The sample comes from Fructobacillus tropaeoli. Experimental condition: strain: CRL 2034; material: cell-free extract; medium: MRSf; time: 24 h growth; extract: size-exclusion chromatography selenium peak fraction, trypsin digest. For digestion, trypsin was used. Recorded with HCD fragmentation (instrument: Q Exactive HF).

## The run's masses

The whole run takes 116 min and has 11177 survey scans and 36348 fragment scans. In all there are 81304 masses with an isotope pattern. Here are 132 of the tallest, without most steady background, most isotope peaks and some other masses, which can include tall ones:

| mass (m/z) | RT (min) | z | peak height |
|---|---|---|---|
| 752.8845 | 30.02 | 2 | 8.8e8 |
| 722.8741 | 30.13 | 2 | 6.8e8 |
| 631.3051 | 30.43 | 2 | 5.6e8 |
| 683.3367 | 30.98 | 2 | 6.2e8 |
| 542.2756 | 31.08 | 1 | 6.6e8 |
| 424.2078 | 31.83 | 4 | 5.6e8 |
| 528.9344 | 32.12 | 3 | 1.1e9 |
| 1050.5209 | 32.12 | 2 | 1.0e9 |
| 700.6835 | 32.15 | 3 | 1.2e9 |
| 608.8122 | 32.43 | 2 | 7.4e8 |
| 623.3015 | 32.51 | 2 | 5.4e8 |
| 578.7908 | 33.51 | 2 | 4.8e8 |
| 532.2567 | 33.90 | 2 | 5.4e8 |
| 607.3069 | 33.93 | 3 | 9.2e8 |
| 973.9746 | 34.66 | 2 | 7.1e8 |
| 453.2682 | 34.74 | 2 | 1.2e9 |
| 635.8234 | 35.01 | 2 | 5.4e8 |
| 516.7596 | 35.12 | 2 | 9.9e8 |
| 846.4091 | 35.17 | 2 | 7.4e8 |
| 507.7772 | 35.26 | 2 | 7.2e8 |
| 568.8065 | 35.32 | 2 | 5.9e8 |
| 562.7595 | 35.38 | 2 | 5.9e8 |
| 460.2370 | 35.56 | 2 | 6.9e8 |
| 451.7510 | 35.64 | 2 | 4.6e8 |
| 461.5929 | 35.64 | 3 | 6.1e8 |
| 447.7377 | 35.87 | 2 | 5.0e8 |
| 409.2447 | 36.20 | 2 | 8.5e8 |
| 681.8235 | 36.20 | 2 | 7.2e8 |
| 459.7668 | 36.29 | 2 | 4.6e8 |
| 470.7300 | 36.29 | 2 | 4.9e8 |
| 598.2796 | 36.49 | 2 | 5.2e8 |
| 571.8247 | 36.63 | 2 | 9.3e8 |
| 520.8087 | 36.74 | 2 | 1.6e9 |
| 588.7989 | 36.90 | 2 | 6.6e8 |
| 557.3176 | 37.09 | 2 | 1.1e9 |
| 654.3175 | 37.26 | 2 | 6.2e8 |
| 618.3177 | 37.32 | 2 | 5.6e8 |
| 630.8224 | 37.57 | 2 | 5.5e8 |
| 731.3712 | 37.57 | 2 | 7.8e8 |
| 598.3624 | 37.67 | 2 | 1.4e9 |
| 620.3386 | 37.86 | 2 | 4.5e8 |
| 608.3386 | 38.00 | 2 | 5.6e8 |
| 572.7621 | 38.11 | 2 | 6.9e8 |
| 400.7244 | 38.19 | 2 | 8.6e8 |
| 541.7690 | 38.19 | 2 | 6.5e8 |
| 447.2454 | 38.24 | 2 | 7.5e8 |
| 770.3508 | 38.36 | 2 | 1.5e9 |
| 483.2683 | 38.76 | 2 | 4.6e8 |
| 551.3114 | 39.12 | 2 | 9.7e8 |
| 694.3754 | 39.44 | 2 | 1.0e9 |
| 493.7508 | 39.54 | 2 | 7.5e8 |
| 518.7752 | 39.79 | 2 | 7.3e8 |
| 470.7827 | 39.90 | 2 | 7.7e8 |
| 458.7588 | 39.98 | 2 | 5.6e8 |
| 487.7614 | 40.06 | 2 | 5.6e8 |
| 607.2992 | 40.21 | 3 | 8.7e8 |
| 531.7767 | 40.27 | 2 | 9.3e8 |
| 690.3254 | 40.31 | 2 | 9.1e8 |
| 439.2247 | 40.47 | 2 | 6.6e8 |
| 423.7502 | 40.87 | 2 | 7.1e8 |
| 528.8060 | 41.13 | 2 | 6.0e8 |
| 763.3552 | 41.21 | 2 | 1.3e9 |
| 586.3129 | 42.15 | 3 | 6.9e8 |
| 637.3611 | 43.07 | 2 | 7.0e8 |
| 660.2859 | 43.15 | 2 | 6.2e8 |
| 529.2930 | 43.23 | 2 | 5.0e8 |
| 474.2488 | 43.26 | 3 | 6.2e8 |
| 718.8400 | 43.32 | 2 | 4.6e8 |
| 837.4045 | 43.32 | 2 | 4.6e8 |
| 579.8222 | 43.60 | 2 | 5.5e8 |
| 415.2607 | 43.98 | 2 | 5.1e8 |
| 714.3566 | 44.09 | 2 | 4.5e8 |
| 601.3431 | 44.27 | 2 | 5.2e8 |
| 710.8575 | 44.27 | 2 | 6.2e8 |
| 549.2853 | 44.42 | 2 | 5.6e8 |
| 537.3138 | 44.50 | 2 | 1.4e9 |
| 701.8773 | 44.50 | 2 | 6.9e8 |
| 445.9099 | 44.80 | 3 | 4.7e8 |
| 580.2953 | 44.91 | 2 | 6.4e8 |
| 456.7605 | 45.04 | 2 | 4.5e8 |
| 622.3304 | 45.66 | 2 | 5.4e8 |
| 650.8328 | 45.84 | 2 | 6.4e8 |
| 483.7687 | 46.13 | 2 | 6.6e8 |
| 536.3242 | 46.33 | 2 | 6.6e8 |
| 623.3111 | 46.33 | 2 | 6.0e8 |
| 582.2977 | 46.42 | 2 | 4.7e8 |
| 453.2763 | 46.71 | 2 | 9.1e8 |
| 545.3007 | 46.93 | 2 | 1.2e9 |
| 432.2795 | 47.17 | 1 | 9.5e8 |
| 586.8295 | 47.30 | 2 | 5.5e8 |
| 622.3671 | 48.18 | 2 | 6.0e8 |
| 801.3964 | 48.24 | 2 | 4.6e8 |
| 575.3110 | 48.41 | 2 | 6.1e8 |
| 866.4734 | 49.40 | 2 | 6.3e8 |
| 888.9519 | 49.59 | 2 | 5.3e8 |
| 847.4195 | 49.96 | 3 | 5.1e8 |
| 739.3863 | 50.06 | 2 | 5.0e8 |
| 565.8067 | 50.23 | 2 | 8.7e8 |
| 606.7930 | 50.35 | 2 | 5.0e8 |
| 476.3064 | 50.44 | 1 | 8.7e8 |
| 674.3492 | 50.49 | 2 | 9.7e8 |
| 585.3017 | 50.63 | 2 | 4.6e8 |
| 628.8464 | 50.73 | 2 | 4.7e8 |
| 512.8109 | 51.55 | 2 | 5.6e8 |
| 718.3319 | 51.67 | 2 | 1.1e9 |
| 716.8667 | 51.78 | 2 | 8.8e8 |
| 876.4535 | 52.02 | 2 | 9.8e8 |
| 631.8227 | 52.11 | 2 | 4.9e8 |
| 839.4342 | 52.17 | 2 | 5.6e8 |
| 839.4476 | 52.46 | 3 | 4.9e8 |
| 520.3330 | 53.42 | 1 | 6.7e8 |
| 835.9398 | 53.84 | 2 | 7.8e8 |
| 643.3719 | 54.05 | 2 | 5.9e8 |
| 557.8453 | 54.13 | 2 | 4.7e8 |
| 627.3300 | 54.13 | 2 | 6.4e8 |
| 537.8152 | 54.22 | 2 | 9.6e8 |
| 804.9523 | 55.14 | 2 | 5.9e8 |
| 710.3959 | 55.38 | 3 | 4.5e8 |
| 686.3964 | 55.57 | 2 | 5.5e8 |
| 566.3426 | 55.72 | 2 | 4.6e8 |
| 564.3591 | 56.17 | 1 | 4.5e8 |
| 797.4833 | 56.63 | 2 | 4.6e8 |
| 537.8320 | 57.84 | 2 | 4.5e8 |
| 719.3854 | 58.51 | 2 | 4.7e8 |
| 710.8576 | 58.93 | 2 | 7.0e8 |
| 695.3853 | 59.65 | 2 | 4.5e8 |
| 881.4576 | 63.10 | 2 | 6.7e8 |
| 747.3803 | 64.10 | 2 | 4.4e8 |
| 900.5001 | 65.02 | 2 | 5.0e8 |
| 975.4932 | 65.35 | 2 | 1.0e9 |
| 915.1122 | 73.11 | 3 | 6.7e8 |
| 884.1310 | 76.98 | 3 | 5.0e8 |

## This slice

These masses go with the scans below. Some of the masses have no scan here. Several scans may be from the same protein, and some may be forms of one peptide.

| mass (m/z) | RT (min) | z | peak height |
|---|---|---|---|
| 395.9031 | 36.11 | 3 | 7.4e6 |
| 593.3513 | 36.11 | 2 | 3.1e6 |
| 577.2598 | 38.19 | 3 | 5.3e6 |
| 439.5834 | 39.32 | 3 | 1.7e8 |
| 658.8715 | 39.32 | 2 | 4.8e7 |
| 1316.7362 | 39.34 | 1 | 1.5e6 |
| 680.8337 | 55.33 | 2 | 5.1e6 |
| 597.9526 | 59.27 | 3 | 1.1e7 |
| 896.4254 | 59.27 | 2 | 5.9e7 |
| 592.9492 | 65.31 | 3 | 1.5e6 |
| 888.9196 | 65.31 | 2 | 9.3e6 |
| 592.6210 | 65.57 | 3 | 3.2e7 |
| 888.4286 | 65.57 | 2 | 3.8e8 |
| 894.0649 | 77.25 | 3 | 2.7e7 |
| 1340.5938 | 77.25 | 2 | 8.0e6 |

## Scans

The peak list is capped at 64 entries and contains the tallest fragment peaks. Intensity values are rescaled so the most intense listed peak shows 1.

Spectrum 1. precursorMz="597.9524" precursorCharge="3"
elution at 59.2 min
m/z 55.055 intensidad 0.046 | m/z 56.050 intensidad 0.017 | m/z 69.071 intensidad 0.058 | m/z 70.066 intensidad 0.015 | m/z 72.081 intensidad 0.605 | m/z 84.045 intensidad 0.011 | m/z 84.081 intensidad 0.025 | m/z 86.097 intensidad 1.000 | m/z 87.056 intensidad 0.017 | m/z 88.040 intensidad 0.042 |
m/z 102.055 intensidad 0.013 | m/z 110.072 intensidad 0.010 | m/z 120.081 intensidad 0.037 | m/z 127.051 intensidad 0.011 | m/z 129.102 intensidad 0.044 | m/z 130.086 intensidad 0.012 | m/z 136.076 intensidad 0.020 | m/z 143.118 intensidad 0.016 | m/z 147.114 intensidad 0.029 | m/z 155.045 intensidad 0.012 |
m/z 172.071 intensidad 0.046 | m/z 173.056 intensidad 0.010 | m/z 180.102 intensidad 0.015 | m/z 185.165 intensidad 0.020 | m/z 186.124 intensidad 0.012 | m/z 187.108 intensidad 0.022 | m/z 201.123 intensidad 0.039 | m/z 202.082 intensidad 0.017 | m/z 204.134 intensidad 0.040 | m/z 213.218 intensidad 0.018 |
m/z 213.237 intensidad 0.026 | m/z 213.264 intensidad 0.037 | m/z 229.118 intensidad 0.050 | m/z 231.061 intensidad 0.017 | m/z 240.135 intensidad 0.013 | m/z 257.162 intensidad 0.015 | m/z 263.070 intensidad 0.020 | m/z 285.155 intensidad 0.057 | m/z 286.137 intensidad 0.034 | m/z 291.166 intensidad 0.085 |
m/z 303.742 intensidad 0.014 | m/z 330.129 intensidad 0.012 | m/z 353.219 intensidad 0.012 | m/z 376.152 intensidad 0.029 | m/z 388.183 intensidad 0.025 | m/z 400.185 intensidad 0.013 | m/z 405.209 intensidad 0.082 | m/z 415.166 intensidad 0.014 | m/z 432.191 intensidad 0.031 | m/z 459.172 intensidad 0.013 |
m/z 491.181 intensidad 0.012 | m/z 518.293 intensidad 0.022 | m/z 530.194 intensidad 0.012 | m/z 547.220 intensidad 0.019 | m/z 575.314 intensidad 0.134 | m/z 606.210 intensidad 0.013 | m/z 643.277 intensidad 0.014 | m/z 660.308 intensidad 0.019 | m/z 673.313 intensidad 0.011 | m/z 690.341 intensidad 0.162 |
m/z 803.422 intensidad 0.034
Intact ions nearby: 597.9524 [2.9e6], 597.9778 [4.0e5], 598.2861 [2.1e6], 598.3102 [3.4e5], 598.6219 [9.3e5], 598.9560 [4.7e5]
Leading candidate: GNLM[+15.9949]DIDDVIDGLNSGK
Posterior probability: 0.99
Labelled peaks: 86.097 -> immonium L/I | 72.081 -> immonium V | 690.341 -> y7 | 575.314 -> y6 | 291.166 -> y3 | 405.209 -> y4 | 285.155 -> b3 | 229.118 -> int(DI) | 172.071 -> b2 | 129.102 -> y1-H2O | 88.040 -> immonium D | 204.134 -> y2 | 201.123 -> int(DI-CO) | 286.137 -> int(IDG) | 803.422 -> y8 | 432.191 -> b4 | 147.114 -> y1 | 376.152 -> int(LM[+15.9949]D) | 84.081 -> immonium K-NH3 | 388.183 -> y4-NH3 | 518.293 -> y5 | 187.108 -> y2-NH3 | 263.070 -> int(M[+15.9949]D) | 547.220 -> b5 | 660.308 -> b6 | 231.061 -> int(DD) | 87.056 -> immonium N | 202.082 -> int(NS) | 257.162 -> a3 | 415.166 -> b4-NH3 | 643.277 -> b6-NH3 | 400.185 -> int(DGLN) | 459.172 -> int(DIDD) | 130.086 -> y1-NH3 | 491.181 -> int(M[+15.9949]DID) | 186.124 -> y2-H2O | 330.129 -> int(DDV) | 530.194 -> b5-NH3 | 155.045 -> b2-NH3 | 673.313 -> y7-NH3 | 173.056 -> int(DG)

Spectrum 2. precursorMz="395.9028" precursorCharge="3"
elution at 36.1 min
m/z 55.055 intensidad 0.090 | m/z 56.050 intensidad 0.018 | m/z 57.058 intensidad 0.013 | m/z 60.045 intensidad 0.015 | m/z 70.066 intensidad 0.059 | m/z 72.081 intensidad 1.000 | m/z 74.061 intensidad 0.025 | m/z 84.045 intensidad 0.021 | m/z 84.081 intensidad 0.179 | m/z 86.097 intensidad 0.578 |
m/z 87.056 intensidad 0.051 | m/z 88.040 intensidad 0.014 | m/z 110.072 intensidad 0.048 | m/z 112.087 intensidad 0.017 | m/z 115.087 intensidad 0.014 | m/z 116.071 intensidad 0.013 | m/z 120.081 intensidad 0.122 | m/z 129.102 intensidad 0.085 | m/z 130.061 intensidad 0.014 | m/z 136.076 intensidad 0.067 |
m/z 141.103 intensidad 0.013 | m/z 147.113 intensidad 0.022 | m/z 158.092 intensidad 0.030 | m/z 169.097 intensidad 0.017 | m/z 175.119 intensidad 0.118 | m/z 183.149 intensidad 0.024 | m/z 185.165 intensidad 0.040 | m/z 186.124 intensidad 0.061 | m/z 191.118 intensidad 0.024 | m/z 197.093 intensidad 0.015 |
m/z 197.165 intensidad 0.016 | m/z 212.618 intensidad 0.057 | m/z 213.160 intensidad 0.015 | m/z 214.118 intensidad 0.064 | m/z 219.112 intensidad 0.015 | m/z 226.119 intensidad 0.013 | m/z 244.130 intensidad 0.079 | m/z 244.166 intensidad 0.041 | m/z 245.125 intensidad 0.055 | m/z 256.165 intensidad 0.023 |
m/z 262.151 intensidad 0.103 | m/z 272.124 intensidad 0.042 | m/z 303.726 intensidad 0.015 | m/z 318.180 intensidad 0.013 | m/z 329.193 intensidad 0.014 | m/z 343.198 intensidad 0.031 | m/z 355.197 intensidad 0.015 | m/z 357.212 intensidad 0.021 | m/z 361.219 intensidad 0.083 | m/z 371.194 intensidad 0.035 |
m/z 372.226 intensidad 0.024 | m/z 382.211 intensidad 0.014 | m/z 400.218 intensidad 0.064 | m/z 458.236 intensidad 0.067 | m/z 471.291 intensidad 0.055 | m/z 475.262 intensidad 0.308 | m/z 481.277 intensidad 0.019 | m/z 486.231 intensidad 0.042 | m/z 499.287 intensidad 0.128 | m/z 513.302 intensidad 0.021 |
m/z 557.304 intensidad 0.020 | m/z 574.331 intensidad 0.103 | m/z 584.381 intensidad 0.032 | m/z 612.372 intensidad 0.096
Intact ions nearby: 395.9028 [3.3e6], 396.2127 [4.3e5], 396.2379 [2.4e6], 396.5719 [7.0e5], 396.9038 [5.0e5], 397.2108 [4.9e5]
Leading candidate: KDGVVLVNVSR
Posterior probability: 0.99
Labelled peaks: 72.081 -> immonium V | 86.097 -> immonium L/I | 475.262 -> y4 | 84.081 -> immonium K-NH3 | 499.287 -> b5 | 175.119 -> y1 | 262.151 -> y2 | 574.331 -> y5 | 612.372 -> b6 | 361.219 -> y3 | 244.130 -> b2 | 458.236 -> y4-NH3 | 214.118 -> int(VN) | 400.218 -> b4 | 186.124 -> int(VN-CO) | 471.291 -> a5 | 245.125 -> y2-NH3 | 87.056 -> immonium N | 272.124 -> int(DGV) | 185.165 -> int(VL-CO) | 371.194 -> int(DGVV) | 158.092 -> y1-NH3 | 372.226 -> a4 | 256.165 -> int(GVV) | 557.304 -> y5-NH3 | 481.277 -> b5-H2O | 112.087 -> immonium R-NH3 | 60.045 -> immonium S | 213.160 -> int(VL) | 88.040 -> immonium D | 382.211 -> b4-H2O | 226.119 -> b2-H2O

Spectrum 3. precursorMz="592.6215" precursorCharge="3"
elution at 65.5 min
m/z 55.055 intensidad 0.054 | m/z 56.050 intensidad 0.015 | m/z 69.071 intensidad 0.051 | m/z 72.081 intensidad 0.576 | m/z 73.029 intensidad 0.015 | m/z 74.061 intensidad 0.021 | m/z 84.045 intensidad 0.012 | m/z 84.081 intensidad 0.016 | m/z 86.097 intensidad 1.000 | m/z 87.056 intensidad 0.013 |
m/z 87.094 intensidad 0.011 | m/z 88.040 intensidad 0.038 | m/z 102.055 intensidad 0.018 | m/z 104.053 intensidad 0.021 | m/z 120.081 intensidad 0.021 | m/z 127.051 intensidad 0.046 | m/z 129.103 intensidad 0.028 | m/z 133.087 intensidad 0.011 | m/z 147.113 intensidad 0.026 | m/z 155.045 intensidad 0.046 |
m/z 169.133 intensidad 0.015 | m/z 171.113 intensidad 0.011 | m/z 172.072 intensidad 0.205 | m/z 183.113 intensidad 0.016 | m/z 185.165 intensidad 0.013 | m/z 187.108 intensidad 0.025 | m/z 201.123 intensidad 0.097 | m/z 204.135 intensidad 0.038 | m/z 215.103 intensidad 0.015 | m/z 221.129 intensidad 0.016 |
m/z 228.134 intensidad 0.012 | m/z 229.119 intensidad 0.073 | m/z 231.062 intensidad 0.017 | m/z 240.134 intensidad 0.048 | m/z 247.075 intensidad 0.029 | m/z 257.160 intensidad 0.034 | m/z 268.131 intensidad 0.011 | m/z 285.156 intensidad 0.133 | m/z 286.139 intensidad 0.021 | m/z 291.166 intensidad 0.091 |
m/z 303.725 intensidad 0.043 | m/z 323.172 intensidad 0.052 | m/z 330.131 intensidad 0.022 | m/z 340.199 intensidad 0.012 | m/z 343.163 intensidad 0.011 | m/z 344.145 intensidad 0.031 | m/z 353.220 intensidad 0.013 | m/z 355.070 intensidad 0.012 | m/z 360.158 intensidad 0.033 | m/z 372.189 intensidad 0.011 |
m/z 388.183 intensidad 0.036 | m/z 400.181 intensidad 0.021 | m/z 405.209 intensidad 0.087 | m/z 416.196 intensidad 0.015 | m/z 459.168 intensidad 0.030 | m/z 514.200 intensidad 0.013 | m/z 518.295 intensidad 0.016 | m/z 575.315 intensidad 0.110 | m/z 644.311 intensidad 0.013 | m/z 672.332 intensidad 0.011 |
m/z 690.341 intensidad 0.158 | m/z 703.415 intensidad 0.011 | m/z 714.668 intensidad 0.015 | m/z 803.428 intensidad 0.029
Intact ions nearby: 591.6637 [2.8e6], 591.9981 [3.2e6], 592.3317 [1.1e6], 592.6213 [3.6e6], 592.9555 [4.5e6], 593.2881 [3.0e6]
Compared with scan 1, the neutral mass is about 15.99 Da lighter. The peaks in common include that scan's y1, y2, y3, y4, y5, y6, y7 and y8. Shifted by that mass: that scan's b4 to 416.196, b6 to 644.311.
Leading candidate: GNLMDIDDVIDGLNSGK
Posterior probability: 0.99
Labelled peaks: 86.097 -> immonium L/I | 72.081 -> immonium V | 172.072 -> b2 | 690.341 -> y7 | 285.156 -> b3 | 575.315 -> y6 | 201.123 -> int(DI-CO) | 291.166 -> y3 | 405.209 -> y4 | 229.119 -> int(DI) | 155.045 -> b2-NH3 | 88.040 -> immonium D | 204.135 -> y2 | 388.183 -> y4-NH3 | 257.160 -> a3 | 360.158 -> int(LMD) | 344.145 -> int(DID) | 803.428 -> y8 | 247.075 -> int(MD) | 129.103 -> y1-H2O | 147.113 -> y1 | 187.108 -> y2-NH3 | 330.131 -> int(DDV) | 74.061 -> y1 2+ | 400.181 -> int(DGLN) | 104.053 -> immonium M | 286.139 -> int(IDG) | 231.062 -> int(DD) | 518.295 -> y5 | 84.081 -> immonium K-NH3 | 416.196 -> b4 | 215.103 -> int(DV) | 87.056 -> immonium N | 644.311 -> b6 | 514.200 -> b5-NH3 | 228.134 -> int(NL) | 672.332 -> y7-H2O | 268.131 -> b3-NH3 | 171.113 -> int(GL) | 372.189 -> int(GLNS)

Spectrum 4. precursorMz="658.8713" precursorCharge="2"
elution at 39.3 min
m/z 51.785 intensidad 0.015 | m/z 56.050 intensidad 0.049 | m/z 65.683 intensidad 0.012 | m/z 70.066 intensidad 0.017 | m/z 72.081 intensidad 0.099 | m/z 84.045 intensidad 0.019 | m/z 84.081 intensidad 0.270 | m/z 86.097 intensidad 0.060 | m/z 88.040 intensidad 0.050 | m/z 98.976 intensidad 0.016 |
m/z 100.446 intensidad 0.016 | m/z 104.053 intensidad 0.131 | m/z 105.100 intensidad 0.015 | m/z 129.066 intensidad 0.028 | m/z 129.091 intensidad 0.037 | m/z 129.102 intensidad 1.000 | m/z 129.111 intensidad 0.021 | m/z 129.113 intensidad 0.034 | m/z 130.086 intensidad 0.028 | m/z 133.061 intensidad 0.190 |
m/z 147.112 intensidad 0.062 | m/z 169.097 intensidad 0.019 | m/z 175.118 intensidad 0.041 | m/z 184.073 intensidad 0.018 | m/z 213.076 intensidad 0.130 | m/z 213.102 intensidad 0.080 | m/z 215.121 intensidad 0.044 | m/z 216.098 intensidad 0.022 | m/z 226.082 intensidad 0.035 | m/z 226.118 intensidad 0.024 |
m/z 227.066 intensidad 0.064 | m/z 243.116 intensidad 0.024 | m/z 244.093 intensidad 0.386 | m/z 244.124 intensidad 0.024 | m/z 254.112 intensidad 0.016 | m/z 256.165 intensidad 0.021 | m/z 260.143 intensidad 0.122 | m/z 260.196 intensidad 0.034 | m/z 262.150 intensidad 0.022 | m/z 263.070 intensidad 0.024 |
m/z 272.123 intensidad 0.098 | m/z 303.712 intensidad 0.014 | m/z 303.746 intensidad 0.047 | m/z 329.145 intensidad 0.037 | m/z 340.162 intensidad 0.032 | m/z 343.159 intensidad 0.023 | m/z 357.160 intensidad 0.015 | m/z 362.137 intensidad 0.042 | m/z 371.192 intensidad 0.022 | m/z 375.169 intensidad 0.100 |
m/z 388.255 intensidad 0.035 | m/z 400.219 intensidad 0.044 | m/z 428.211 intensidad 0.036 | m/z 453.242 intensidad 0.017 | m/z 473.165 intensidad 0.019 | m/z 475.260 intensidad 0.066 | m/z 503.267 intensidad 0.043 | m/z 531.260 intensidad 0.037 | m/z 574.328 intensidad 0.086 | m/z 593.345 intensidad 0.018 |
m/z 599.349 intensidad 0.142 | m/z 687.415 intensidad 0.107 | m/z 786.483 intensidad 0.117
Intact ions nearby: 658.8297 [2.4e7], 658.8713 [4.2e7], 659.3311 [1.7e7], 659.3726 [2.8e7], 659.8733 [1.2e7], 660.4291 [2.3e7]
Against scan 2, this peptide measures about 131.04 Da heavier. Shared peaks include scan 2's y1, y2, y4 and y5. Moved by the same mass: that scan's b2 to 375.169 (b3 here), b4 to 531.260 (b5 here).
Leading candidate: MKDGVVLVNVSR
Posterior probability: 0.99
Labelled peaks: 84.081 -> immonium K-NH3 | 104.053 -> immonium M | 260.143 -> b2 | 786.483 -> y7 | 687.415 -> y6 | 375.169 -> b3 | 72.081 -> immonium V | 272.123 -> int(DGV) | 574.328 -> y5 | 475.260 -> y4 | 86.097 -> immonium L/I | 88.040 -> immonium D | 400.219 -> int(KDGV) | 503.267 -> a5 | 175.118 -> y1 | 531.260 -> b5 | 129.113 -> immonium R | 243.116 -> b2-NH3 | 262.150 -> y2 | 371.192 -> int(DGVV) | 256.165 -> int(GVV) | 593.345 -> y11 2+ | 357.160 -> b3-H2O

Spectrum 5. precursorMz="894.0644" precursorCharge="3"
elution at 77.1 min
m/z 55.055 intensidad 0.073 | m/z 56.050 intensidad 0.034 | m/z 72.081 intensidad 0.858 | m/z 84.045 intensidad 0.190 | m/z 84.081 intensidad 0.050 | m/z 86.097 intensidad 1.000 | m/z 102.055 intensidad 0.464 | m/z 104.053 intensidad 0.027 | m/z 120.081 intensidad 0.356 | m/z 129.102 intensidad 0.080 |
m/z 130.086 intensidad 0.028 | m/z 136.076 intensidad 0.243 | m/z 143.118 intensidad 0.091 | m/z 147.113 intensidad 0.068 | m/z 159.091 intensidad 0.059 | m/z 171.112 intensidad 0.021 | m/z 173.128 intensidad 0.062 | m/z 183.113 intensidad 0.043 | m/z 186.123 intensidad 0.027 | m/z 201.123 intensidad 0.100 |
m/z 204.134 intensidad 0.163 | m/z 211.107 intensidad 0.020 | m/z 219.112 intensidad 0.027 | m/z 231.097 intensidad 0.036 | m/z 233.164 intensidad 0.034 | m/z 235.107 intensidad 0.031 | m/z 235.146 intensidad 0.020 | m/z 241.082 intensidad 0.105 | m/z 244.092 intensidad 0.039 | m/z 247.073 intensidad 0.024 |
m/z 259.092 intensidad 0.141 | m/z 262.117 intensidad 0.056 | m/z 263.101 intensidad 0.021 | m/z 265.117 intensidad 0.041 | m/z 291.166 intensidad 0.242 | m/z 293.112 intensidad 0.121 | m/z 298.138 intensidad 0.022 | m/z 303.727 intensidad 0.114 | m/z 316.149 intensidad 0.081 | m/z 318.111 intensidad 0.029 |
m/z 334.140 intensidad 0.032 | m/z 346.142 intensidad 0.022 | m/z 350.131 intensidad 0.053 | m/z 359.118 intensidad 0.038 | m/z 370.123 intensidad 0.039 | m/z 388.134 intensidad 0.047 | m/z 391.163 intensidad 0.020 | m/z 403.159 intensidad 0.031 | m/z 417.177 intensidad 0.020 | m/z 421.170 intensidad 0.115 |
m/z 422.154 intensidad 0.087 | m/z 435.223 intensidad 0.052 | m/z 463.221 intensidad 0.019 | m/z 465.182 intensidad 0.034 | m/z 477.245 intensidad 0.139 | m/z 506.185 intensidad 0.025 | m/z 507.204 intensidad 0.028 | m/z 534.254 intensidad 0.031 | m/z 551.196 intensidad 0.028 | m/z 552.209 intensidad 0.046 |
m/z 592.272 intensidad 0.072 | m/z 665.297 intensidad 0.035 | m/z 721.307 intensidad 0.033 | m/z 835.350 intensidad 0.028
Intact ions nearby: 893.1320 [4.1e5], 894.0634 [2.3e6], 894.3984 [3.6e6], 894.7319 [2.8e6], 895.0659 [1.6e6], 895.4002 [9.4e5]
Leading candidate: ISDFAMDVYEEEVGLFNEDWSGK
Posterior probability: 0.99
Labelled peaks: 86.097 -> immonium L/I | 72.081 -> immonium V | 102.055 -> immonium E | 120.081 -> immonium F | 136.076 -> immonium Y | 291.166 -> y3 | 84.045 -> immonium E-H2O | 204.134 -> y2 | 259.092 -> int(EE) | 477.245 -> y4 | 293.112 -> int(YE) | 421.170 -> int(SDFA) | 241.082 -> int(EE-H2O) | 201.123 -> b2 | 143.118 -> int(GL-CO) | 422.154 -> int(YEE) | 316.149 -> b3 | 129.102 -> y1-H2O | 592.272 -> y5 | 147.113 -> y1 | 173.128 -> a2 | 159.091 -> immonium W | 262.117 -> int(FN) | 350.131 -> int(SDF) | 435.223 -> a4 | 84.081 -> immonium K-NH3 | 388.134 -> int(EEE) | 183.113 -> b2-H2O | 265.117 -> int(YE-CO) | 370.123 -> int(EEE-H2O) | 244.092 -> int(NE) | 359.118 -> int(NED) | 231.097 -> int(EE-CO) | 665.297 -> b6 | 465.182 -> int(DFAM) | 334.140 -> int(DFA) | 235.107 -> int(DF-CO) | 534.254 -> b5 | 318.111 -> int(AMD) | 507.204 -> int(DVYE) | 130.086 -> y1-NH3 | 551.196 -> int(YEEE) | 835.350 -> y7 | 186.123 -> y2-H2O | 104.053 -> immonium M | 219.112 -> int(FA) | 506.185 -> int(FNED) | 247.073 -> int(MD) | 298.138 -> b3-H2O | 346.142 -> int(MDV) | 171.112 -> int(GL) | 263.101 -> int(DF) | 417.177 -> int(AMDV) | 391.163 -> int(FNE) | 463.221 -> b4

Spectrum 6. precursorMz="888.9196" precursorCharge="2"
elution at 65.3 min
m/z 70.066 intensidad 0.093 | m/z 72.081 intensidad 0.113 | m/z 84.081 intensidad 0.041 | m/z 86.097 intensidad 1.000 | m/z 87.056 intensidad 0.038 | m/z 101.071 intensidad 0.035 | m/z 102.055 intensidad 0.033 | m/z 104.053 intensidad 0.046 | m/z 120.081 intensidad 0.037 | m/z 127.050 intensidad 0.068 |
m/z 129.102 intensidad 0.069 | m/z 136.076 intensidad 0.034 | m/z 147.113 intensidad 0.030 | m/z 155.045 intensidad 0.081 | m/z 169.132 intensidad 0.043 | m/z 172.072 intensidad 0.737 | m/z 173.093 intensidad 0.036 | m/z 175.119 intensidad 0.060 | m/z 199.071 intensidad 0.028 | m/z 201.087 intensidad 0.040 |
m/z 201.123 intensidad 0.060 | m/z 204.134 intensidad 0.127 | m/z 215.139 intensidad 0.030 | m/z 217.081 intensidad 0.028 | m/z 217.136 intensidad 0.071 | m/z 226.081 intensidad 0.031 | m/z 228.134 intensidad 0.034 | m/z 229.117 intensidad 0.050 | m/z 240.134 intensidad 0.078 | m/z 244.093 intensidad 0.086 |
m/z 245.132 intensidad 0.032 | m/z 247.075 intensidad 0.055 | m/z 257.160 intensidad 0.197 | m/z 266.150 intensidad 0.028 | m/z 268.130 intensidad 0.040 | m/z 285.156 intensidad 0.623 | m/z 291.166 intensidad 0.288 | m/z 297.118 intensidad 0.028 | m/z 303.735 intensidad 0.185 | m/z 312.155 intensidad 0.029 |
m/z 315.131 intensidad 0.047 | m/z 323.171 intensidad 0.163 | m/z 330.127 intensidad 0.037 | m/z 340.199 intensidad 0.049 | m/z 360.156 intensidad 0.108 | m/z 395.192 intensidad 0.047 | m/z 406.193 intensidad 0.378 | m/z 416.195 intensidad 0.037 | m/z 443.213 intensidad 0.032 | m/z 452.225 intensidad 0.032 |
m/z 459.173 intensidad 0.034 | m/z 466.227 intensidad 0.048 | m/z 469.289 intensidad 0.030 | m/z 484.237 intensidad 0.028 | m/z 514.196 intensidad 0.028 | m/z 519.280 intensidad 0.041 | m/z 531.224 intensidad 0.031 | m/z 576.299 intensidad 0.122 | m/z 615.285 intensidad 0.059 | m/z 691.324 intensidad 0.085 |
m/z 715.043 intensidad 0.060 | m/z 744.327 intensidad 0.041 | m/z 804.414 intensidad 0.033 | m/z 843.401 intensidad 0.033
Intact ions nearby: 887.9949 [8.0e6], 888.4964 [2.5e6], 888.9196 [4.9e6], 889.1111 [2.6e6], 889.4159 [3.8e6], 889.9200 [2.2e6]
Against scan 3, this peptide measures about 0.98 Da heavier. Shared peaks include scan 3's b2, b3, b4, y1, y2 and y3. Moved by the same mass: scan 3's y4 to 406.193, y5 to 519.280, y6 to 576.299, y7 to 691.324, y8 to 804.414.
Leading candidate: GNLMDIDDVIDGLN[+0.9840]SGK
Posterior probability: 0.99
Labelled peaks: 86.097 -> immonium L/I | 172.072 -> b2 | 285.156 -> b3 | 406.193 -> y4 | 291.166 -> y3 | 257.160 -> a3 | 204.134 -> y2 | 576.299 -> y6 | 72.081 -> immonium V | 360.156 -> int(LMD) | 691.324 -> y7 | 155.045 -> b2-NH3 | 217.136 -> int(LM-CO) | 129.102 -> y1-H2O | 201.123 -> int(DI-CO) | 247.075 -> int(MD) | 229.117 -> int(DI) | 104.053 -> immonium M | 84.081 -> immonium K-NH3 | 519.280 -> y5 | 268.130 -> b3-NH3 | 87.056 -> immonium N | 416.195 -> b4 | 330.127 -> int(DDV) | 459.173 -> int(DIDD) | 228.134 -> int(NL) | 804.414 -> y8 | 245.132 -> int(LM) | 443.213 -> int(IDDV) | 531.224 -> b5 | 147.113 -> y1 | 514.196 -> b5-NH3

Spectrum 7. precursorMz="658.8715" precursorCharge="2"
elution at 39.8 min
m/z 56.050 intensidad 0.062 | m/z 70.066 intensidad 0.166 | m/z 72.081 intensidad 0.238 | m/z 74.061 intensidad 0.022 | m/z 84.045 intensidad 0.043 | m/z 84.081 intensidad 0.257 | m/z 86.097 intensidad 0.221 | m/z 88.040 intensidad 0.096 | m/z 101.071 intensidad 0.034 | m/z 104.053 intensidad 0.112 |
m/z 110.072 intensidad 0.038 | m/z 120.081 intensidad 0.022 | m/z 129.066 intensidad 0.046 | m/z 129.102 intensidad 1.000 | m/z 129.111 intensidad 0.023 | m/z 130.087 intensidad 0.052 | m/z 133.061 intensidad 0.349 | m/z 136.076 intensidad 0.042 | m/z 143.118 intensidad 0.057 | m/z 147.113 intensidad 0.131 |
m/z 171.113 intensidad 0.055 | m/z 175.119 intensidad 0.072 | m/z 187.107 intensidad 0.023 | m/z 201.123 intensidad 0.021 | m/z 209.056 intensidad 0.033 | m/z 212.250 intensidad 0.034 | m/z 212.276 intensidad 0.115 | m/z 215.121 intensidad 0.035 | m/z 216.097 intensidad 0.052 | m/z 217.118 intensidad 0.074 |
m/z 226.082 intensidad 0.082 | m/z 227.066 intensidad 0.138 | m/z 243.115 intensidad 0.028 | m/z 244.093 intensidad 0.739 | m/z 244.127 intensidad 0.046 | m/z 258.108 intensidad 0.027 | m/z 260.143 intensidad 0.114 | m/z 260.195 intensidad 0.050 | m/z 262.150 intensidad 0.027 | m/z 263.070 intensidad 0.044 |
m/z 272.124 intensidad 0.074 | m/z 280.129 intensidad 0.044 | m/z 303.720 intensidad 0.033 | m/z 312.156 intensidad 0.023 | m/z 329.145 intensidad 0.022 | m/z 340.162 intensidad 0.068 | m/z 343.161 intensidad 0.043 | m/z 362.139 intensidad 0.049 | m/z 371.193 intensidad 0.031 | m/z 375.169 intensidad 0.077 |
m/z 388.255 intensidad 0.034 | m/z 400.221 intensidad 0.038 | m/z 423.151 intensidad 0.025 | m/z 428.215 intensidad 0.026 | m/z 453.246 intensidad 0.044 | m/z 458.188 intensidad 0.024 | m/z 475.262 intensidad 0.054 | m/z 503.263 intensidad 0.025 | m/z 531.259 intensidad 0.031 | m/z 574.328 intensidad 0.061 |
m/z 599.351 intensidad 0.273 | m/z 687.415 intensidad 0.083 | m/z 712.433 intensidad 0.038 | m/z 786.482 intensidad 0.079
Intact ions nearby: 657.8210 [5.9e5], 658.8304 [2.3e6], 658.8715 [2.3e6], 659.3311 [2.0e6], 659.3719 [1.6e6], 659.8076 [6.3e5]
The same precursor as scan 4. The peaks in common include that scan's b3, b5, y1, y2, y4, y5, y6 and y7.
Leading candidate: MKDGVVLVNVSR
Posterior probability: 0.98
Labelled peaks: 84.081 -> immonium K-NH3 | 72.081 -> immonium V | 86.097 -> immonium L/I | 260.143 -> b2 | 104.053 -> immonium M | 88.040 -> immonium D | 687.415 -> y6 | 786.482 -> y7 | 375.169 -> b3 | 175.119 -> y1 | 574.328 -> y5 | 475.262 -> y4 | 531.259 -> b5 | 243.115 -> b2-NH3 | 262.150 -> y2 | 503.263 -> a5
Probably mixed in: DQVDM[+15.9949]LPNGAIK/2 at m/z 658.83, with 147.113 -> y1 | 244.093 -> b2 | 260.195 -> y2 | 343.161 -> b3 | 388.255 -> y4 | 458.188 -> b4 | 599.351 -> y6 | 712.433 -> y7

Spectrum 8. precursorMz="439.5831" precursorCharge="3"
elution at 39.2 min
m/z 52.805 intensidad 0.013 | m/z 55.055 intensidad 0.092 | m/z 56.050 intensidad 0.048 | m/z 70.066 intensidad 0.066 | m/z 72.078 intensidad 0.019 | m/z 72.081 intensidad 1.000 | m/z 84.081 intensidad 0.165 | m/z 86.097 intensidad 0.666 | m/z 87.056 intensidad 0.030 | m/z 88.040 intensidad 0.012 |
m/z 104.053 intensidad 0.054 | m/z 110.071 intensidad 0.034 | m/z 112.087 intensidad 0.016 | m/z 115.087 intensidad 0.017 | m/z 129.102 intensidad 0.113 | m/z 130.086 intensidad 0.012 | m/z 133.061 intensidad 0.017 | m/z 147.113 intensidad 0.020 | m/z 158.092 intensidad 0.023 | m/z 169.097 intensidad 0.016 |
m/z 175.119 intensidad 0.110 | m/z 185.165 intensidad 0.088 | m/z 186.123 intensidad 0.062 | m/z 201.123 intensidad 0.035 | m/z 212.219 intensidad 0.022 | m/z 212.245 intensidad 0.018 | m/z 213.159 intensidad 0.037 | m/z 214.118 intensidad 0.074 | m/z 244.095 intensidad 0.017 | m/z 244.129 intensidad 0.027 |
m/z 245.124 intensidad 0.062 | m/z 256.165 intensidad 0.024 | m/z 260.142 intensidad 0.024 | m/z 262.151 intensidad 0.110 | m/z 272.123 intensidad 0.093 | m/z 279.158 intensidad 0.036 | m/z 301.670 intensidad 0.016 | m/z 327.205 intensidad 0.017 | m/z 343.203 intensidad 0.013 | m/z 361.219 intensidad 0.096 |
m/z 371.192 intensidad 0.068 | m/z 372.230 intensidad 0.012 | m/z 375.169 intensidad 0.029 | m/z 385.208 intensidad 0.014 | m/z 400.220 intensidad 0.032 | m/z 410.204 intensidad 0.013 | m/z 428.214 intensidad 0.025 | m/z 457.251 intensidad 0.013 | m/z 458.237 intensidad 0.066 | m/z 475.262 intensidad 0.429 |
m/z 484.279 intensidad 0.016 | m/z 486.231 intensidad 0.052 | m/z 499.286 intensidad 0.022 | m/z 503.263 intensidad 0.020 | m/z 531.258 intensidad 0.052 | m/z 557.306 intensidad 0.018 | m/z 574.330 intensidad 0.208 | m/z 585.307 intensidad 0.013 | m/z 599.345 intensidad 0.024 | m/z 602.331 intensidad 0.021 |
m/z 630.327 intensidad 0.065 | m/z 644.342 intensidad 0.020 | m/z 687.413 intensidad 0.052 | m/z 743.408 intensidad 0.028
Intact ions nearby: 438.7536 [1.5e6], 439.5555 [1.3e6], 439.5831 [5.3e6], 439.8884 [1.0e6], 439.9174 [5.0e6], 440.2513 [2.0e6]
The same neutral mass as scan 4, at another charge and at about the same time. Recurring here: scan 4's b2, b3, b5, y1, y2, y4, y5 and y6.
Leading candidate: MKDGVVLVNVSR
Posterior probability: 0.99
Labelled peaks: 72.081 -> immonium V | 86.097 -> immonium L/I | 475.262 -> y4 | 574.330 -> y5 | 84.081 -> immonium K-NH3 | 262.151 -> y2 | 175.119 -> y1 | 361.219 -> y3 | 272.123 -> int(DGV) | 185.165 -> int(VL-CO) | 214.118 -> int(VN) | 371.192 -> int(DGVV) | 458.237 -> y4-NH3 | 630.327 -> b6 | 245.124 -> y2-NH3 | 186.123 -> int(VN-CO) | 104.053 -> immonium M | 531.258 -> b5 | 687.413 -> y6 | 213.159 -> int(VL) | 279.158 -> y5-NH3 2+ | 400.220 -> int(KDGV) | 87.056 -> immonium N | 375.169 -> b3 | 743.408 -> b7 | 244.129 -> int(KD) | 260.142 -> b2 | 256.165 -> int(GVV) | 158.092 -> y1-NH3 | 602.331 -> a6 | 503.263 -> a5 | 557.306 -> y5-NH3 | 327.205 -> int(LVN) | 112.087 -> immonium R-NH3 | 457.251 -> y4-H2O | 88.040 -> immonium D

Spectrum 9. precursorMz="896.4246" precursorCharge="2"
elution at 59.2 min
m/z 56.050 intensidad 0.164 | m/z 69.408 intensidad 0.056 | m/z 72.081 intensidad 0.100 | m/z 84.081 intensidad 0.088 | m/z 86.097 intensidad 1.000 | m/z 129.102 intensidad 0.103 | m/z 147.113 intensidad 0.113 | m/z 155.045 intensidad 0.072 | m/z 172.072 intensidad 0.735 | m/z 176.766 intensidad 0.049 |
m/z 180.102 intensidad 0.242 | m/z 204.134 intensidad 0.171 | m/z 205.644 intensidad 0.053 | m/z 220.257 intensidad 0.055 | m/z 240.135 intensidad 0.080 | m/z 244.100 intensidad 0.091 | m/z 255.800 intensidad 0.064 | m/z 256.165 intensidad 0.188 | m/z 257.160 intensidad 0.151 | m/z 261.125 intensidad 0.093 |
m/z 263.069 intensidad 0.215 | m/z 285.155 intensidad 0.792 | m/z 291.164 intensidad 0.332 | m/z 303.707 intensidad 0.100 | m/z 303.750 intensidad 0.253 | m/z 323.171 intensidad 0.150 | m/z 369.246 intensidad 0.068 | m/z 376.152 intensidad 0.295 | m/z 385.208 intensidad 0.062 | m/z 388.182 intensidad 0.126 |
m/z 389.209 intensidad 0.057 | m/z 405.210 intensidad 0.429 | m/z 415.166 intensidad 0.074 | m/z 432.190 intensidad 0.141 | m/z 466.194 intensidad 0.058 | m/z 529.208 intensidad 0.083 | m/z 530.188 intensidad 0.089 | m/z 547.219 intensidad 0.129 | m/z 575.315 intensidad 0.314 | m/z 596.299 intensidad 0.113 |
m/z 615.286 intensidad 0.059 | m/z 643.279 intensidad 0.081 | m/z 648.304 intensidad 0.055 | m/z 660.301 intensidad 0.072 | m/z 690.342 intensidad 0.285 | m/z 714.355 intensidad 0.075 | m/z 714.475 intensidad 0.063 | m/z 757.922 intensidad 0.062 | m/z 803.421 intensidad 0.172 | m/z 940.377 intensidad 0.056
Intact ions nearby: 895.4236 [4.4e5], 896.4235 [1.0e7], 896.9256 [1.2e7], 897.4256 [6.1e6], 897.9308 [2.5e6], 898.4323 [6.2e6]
Same neutral mass as scan 1, in a different charge state and at about the same time. Recurring here: that scan's b6, y1, y2, y3, y4, y6, y7 and y8.
Leading candidate: GNLM[+15.9949]DIDDVIDGLNSGK
Posterior probability: 0.99
Labelled peaks: 86.097 -> immonium L/I | 285.155 -> b3 | 172.072 -> b2 | 405.210 -> y4 | 291.164 -> y3 | 575.315 -> y6 | 376.152 -> int(LM[+15.9949]D) | 690.342 -> y7 | 263.069 -> int(M[+15.9949]D) | 803.421 -> y8 | 204.134 -> y2 | 257.160 -> a3 | 432.190 -> b4 | 547.219 -> b5 | 388.182 -> y4-NH3 | 596.299 -> b6-CH4SO | 147.113 -> y1 | 129.102 -> y1-H2O | 72.081 -> immonium V | 261.125 -> int(LM[+15.9949]) | 530.188 -> b5-NH3 | 84.081 -> immonium K-NH3 | 529.208 -> b5-H2O | 643.279 -> b6-NH3 | 415.166 -> b4-NH3 | 155.045 -> b2-NH3 | 660.301 -> b6 | 385.208 -> int(VIDG)

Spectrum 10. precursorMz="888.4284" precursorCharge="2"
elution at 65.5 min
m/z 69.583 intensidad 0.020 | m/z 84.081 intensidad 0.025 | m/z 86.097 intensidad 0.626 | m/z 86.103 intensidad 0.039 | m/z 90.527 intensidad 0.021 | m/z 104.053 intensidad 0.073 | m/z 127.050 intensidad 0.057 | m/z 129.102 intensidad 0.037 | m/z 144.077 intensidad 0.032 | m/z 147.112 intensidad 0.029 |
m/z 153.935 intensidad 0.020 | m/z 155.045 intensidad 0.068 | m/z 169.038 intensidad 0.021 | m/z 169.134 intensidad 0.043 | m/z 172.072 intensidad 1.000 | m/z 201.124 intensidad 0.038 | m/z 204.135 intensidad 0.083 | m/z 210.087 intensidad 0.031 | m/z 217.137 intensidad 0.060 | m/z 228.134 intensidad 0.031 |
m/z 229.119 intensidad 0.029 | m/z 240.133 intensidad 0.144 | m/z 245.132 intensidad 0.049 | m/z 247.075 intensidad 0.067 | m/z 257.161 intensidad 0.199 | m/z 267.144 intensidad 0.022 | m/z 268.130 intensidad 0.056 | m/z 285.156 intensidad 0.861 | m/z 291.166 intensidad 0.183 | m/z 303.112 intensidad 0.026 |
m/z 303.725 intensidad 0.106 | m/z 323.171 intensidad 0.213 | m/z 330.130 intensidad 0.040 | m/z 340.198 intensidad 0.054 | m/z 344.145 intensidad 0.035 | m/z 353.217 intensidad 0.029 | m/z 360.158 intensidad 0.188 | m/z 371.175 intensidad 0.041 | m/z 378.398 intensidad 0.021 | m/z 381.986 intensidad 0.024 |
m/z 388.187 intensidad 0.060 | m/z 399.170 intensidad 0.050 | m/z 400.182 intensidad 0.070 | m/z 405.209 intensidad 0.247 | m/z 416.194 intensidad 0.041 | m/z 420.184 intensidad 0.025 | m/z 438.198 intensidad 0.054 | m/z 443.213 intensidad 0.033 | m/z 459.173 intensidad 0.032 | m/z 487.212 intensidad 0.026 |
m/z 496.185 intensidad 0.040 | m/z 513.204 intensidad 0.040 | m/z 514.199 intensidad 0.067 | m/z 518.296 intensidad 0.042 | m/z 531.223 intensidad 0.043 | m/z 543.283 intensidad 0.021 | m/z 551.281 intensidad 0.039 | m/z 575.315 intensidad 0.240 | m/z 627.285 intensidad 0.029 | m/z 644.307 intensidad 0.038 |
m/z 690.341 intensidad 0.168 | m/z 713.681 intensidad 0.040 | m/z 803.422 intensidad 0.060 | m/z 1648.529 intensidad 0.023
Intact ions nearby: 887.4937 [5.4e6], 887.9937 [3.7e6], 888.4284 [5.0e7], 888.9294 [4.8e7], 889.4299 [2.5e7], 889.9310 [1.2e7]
Same neutral mass as scan 3, at another charge and at about the same time. The peaks in common include scan 3's y1, y2, y3, y4, y5, y6, y7 and y8.
Leading candidate: GNLMDIDDVIDGLNSGK
Posterior probability: 0.99
Labelled peaks: 172.072 -> b2 | 285.156 -> b3 | 86.097 -> immonium L/I | 405.209 -> y4 | 575.315 -> y6 | 257.161 -> a3 | 360.158 -> int(LMD) | 291.166 -> y3 | 690.341 -> y7 | 204.135 -> y2 | 104.053 -> immonium M | 400.182 -> int(DGLN) | 155.045 -> b2-NH3 | 514.199 -> b5-NH3 | 247.075 -> int(MD) | 803.422 -> y8 | 388.187 -> y4-NH3 | 217.137 -> int(LM-CO) | 268.130 -> b3-NH3 | 399.170 -> b4-NH3 | 245.132 -> int(LM) | 531.223 -> b5 | 518.296 -> y5 | 416.194 -> b4 | 330.130 -> int(DDV) | 201.124 -> int(DI-CO) | 644.307 -> b6 | 129.102 -> y1-H2O | 344.145 -> int(DID) | 443.213 -> int(IDDV) | 144.077 -> a2 | 459.173 -> int(DIDD) | 228.134 -> int(NL) | 229.119 -> int(DI) | 627.285 -> b6-NH3 | 147.112 -> y1 | 84.081 -> immonium K-NH3 | 267.144 -> b3-H2O

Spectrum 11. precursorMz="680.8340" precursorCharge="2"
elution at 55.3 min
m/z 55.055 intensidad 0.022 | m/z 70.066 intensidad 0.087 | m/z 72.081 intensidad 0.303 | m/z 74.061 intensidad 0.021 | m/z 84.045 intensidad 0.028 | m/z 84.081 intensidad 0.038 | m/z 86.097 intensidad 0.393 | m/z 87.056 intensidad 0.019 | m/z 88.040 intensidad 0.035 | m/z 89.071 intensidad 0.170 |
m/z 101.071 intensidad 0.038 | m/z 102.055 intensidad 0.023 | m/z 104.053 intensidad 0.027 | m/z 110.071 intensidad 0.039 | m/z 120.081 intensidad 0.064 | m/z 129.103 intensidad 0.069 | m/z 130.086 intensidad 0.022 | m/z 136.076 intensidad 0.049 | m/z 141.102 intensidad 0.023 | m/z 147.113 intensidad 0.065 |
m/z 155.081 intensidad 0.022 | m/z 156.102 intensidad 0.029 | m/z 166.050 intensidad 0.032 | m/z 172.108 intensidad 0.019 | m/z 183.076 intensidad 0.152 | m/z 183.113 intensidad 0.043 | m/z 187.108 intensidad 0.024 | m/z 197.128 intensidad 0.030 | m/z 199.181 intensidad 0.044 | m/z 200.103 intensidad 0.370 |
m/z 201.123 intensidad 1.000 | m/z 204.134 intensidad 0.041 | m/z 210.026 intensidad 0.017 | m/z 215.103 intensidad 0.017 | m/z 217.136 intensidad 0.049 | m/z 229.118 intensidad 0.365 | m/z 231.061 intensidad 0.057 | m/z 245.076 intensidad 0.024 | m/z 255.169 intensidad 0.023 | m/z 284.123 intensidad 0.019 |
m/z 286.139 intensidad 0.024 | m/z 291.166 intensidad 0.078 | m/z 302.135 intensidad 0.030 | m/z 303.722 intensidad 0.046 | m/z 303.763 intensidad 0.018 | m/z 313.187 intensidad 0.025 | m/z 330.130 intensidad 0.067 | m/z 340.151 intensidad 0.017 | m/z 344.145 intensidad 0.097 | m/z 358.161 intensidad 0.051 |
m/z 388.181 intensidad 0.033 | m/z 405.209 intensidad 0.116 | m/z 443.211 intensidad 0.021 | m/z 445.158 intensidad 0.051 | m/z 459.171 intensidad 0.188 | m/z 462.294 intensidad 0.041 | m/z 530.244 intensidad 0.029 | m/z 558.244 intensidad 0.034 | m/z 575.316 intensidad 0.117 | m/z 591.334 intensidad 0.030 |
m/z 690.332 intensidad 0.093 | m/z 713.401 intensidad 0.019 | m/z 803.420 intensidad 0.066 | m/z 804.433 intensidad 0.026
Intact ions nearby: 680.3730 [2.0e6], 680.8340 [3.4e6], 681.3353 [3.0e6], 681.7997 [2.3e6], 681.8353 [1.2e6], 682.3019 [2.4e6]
Against scan 10, this peptide measures about 415.19 Da lighter. Shared peaks include that scan's y1, y2, y3, y4, y6 and y8. Moved by the same mass: that scan's b6 to 229.118 (b2 here).
Leading candidate: DIDDVIDGLNSGK
Posterior probability: 0.99
Labelled peaks: 201.123 -> a2 | 86.097 -> immonium L/I | 229.118 -> b2 | 72.081 -> immonium V | 459.171 -> b4 | 575.316 -> y6 | 405.209 -> y4 | 344.145 -> b3 | 291.166 -> y3 | 129.103 -> y1-H2O | 330.130 -> int(DDV) | 803.420 -> y8 | 147.113 -> y1 | 231.061 -> int(DD) | 204.134 -> y2 | 84.081 -> immonium K-NH3 | 88.040 -> a1 | 558.244 -> b5 | 388.181 -> y4-NH3 | 530.244 -> a5 | 286.139 -> int(IDG) | 187.108 -> y2-NH3 | 130.086 -> y1-NH3 | 443.211 -> int(IDDV) | 87.056 -> immonium N | 215.103 -> int(DV)

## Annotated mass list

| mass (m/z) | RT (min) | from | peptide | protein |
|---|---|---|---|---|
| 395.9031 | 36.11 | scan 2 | KDGVVLVNVSR | D-lactate dehydrogenase (A0A3F3HFV6) |
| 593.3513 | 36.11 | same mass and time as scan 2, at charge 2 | KDGVVLVNVSR | D-lactate dehydrogenase (A0A3F3HFV6) |
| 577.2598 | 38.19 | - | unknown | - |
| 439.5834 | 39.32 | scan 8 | MKDGVVLVNVSR | D-lactate dehydrogenase (A0A3F3HFV6) |
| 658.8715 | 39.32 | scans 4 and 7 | MKDGVVLVNVSR | D-lactate dehydrogenase (A0A3F3HFV6) |
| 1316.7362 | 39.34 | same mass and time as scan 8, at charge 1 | MKDGVVLVNVSR | D-lactate dehydrogenase (A0A3F3HFV6) |
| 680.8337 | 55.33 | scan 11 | DIDDVIDGLNSGK | D-lactate dehydrogenase (A0A3F3HFV6) |
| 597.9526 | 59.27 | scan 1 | GNLM[+15.9949]DIDDVIDGLNSGK | D-lactate dehydrogenase (A0A3F3HFV6) |
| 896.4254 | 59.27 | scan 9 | GNLM[+15.9949]DIDDVIDGLNSGK | D-lactate dehydrogenase (A0A3F3HFV6) |
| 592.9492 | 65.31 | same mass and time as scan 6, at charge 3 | GNLMDIDDVIDGLN[+0.9840]SGK | D-lactate dehydrogenase (A0A3F3HFV6) |
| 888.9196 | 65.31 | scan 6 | GNLMDIDDVIDGLN[+0.9840]SGK | D-lactate dehydrogenase (A0A3F3HFV6) |
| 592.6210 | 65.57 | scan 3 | GNLMDIDDVIDGLNSGK | D-lactate dehydrogenase (A0A3F3HFV6) |
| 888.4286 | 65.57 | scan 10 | GNLMDIDDVIDGLNSGK | D-lactate dehydrogenase (A0A3F3HFV6) |
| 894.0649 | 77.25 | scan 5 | ISDFAMDVYEEEVGLFNEDWSGK | D-lactate dehydrogenase (A0A3F3HFV6) |
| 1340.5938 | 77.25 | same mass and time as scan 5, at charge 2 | ISDFAMDVYEEEVGLFNEDWSGK | D-lactate dehydrogenase (A0A3F3HFV6) |

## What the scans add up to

- Scans 1, 2, 3, 4, 5, 6, 7, 8, 9, 10 and 11: 5 peptides of D-lactate dehydrogenase (FTRO_0060350, A0A3F3HFV6). These scans cover residues 224-275 of its 331 residues.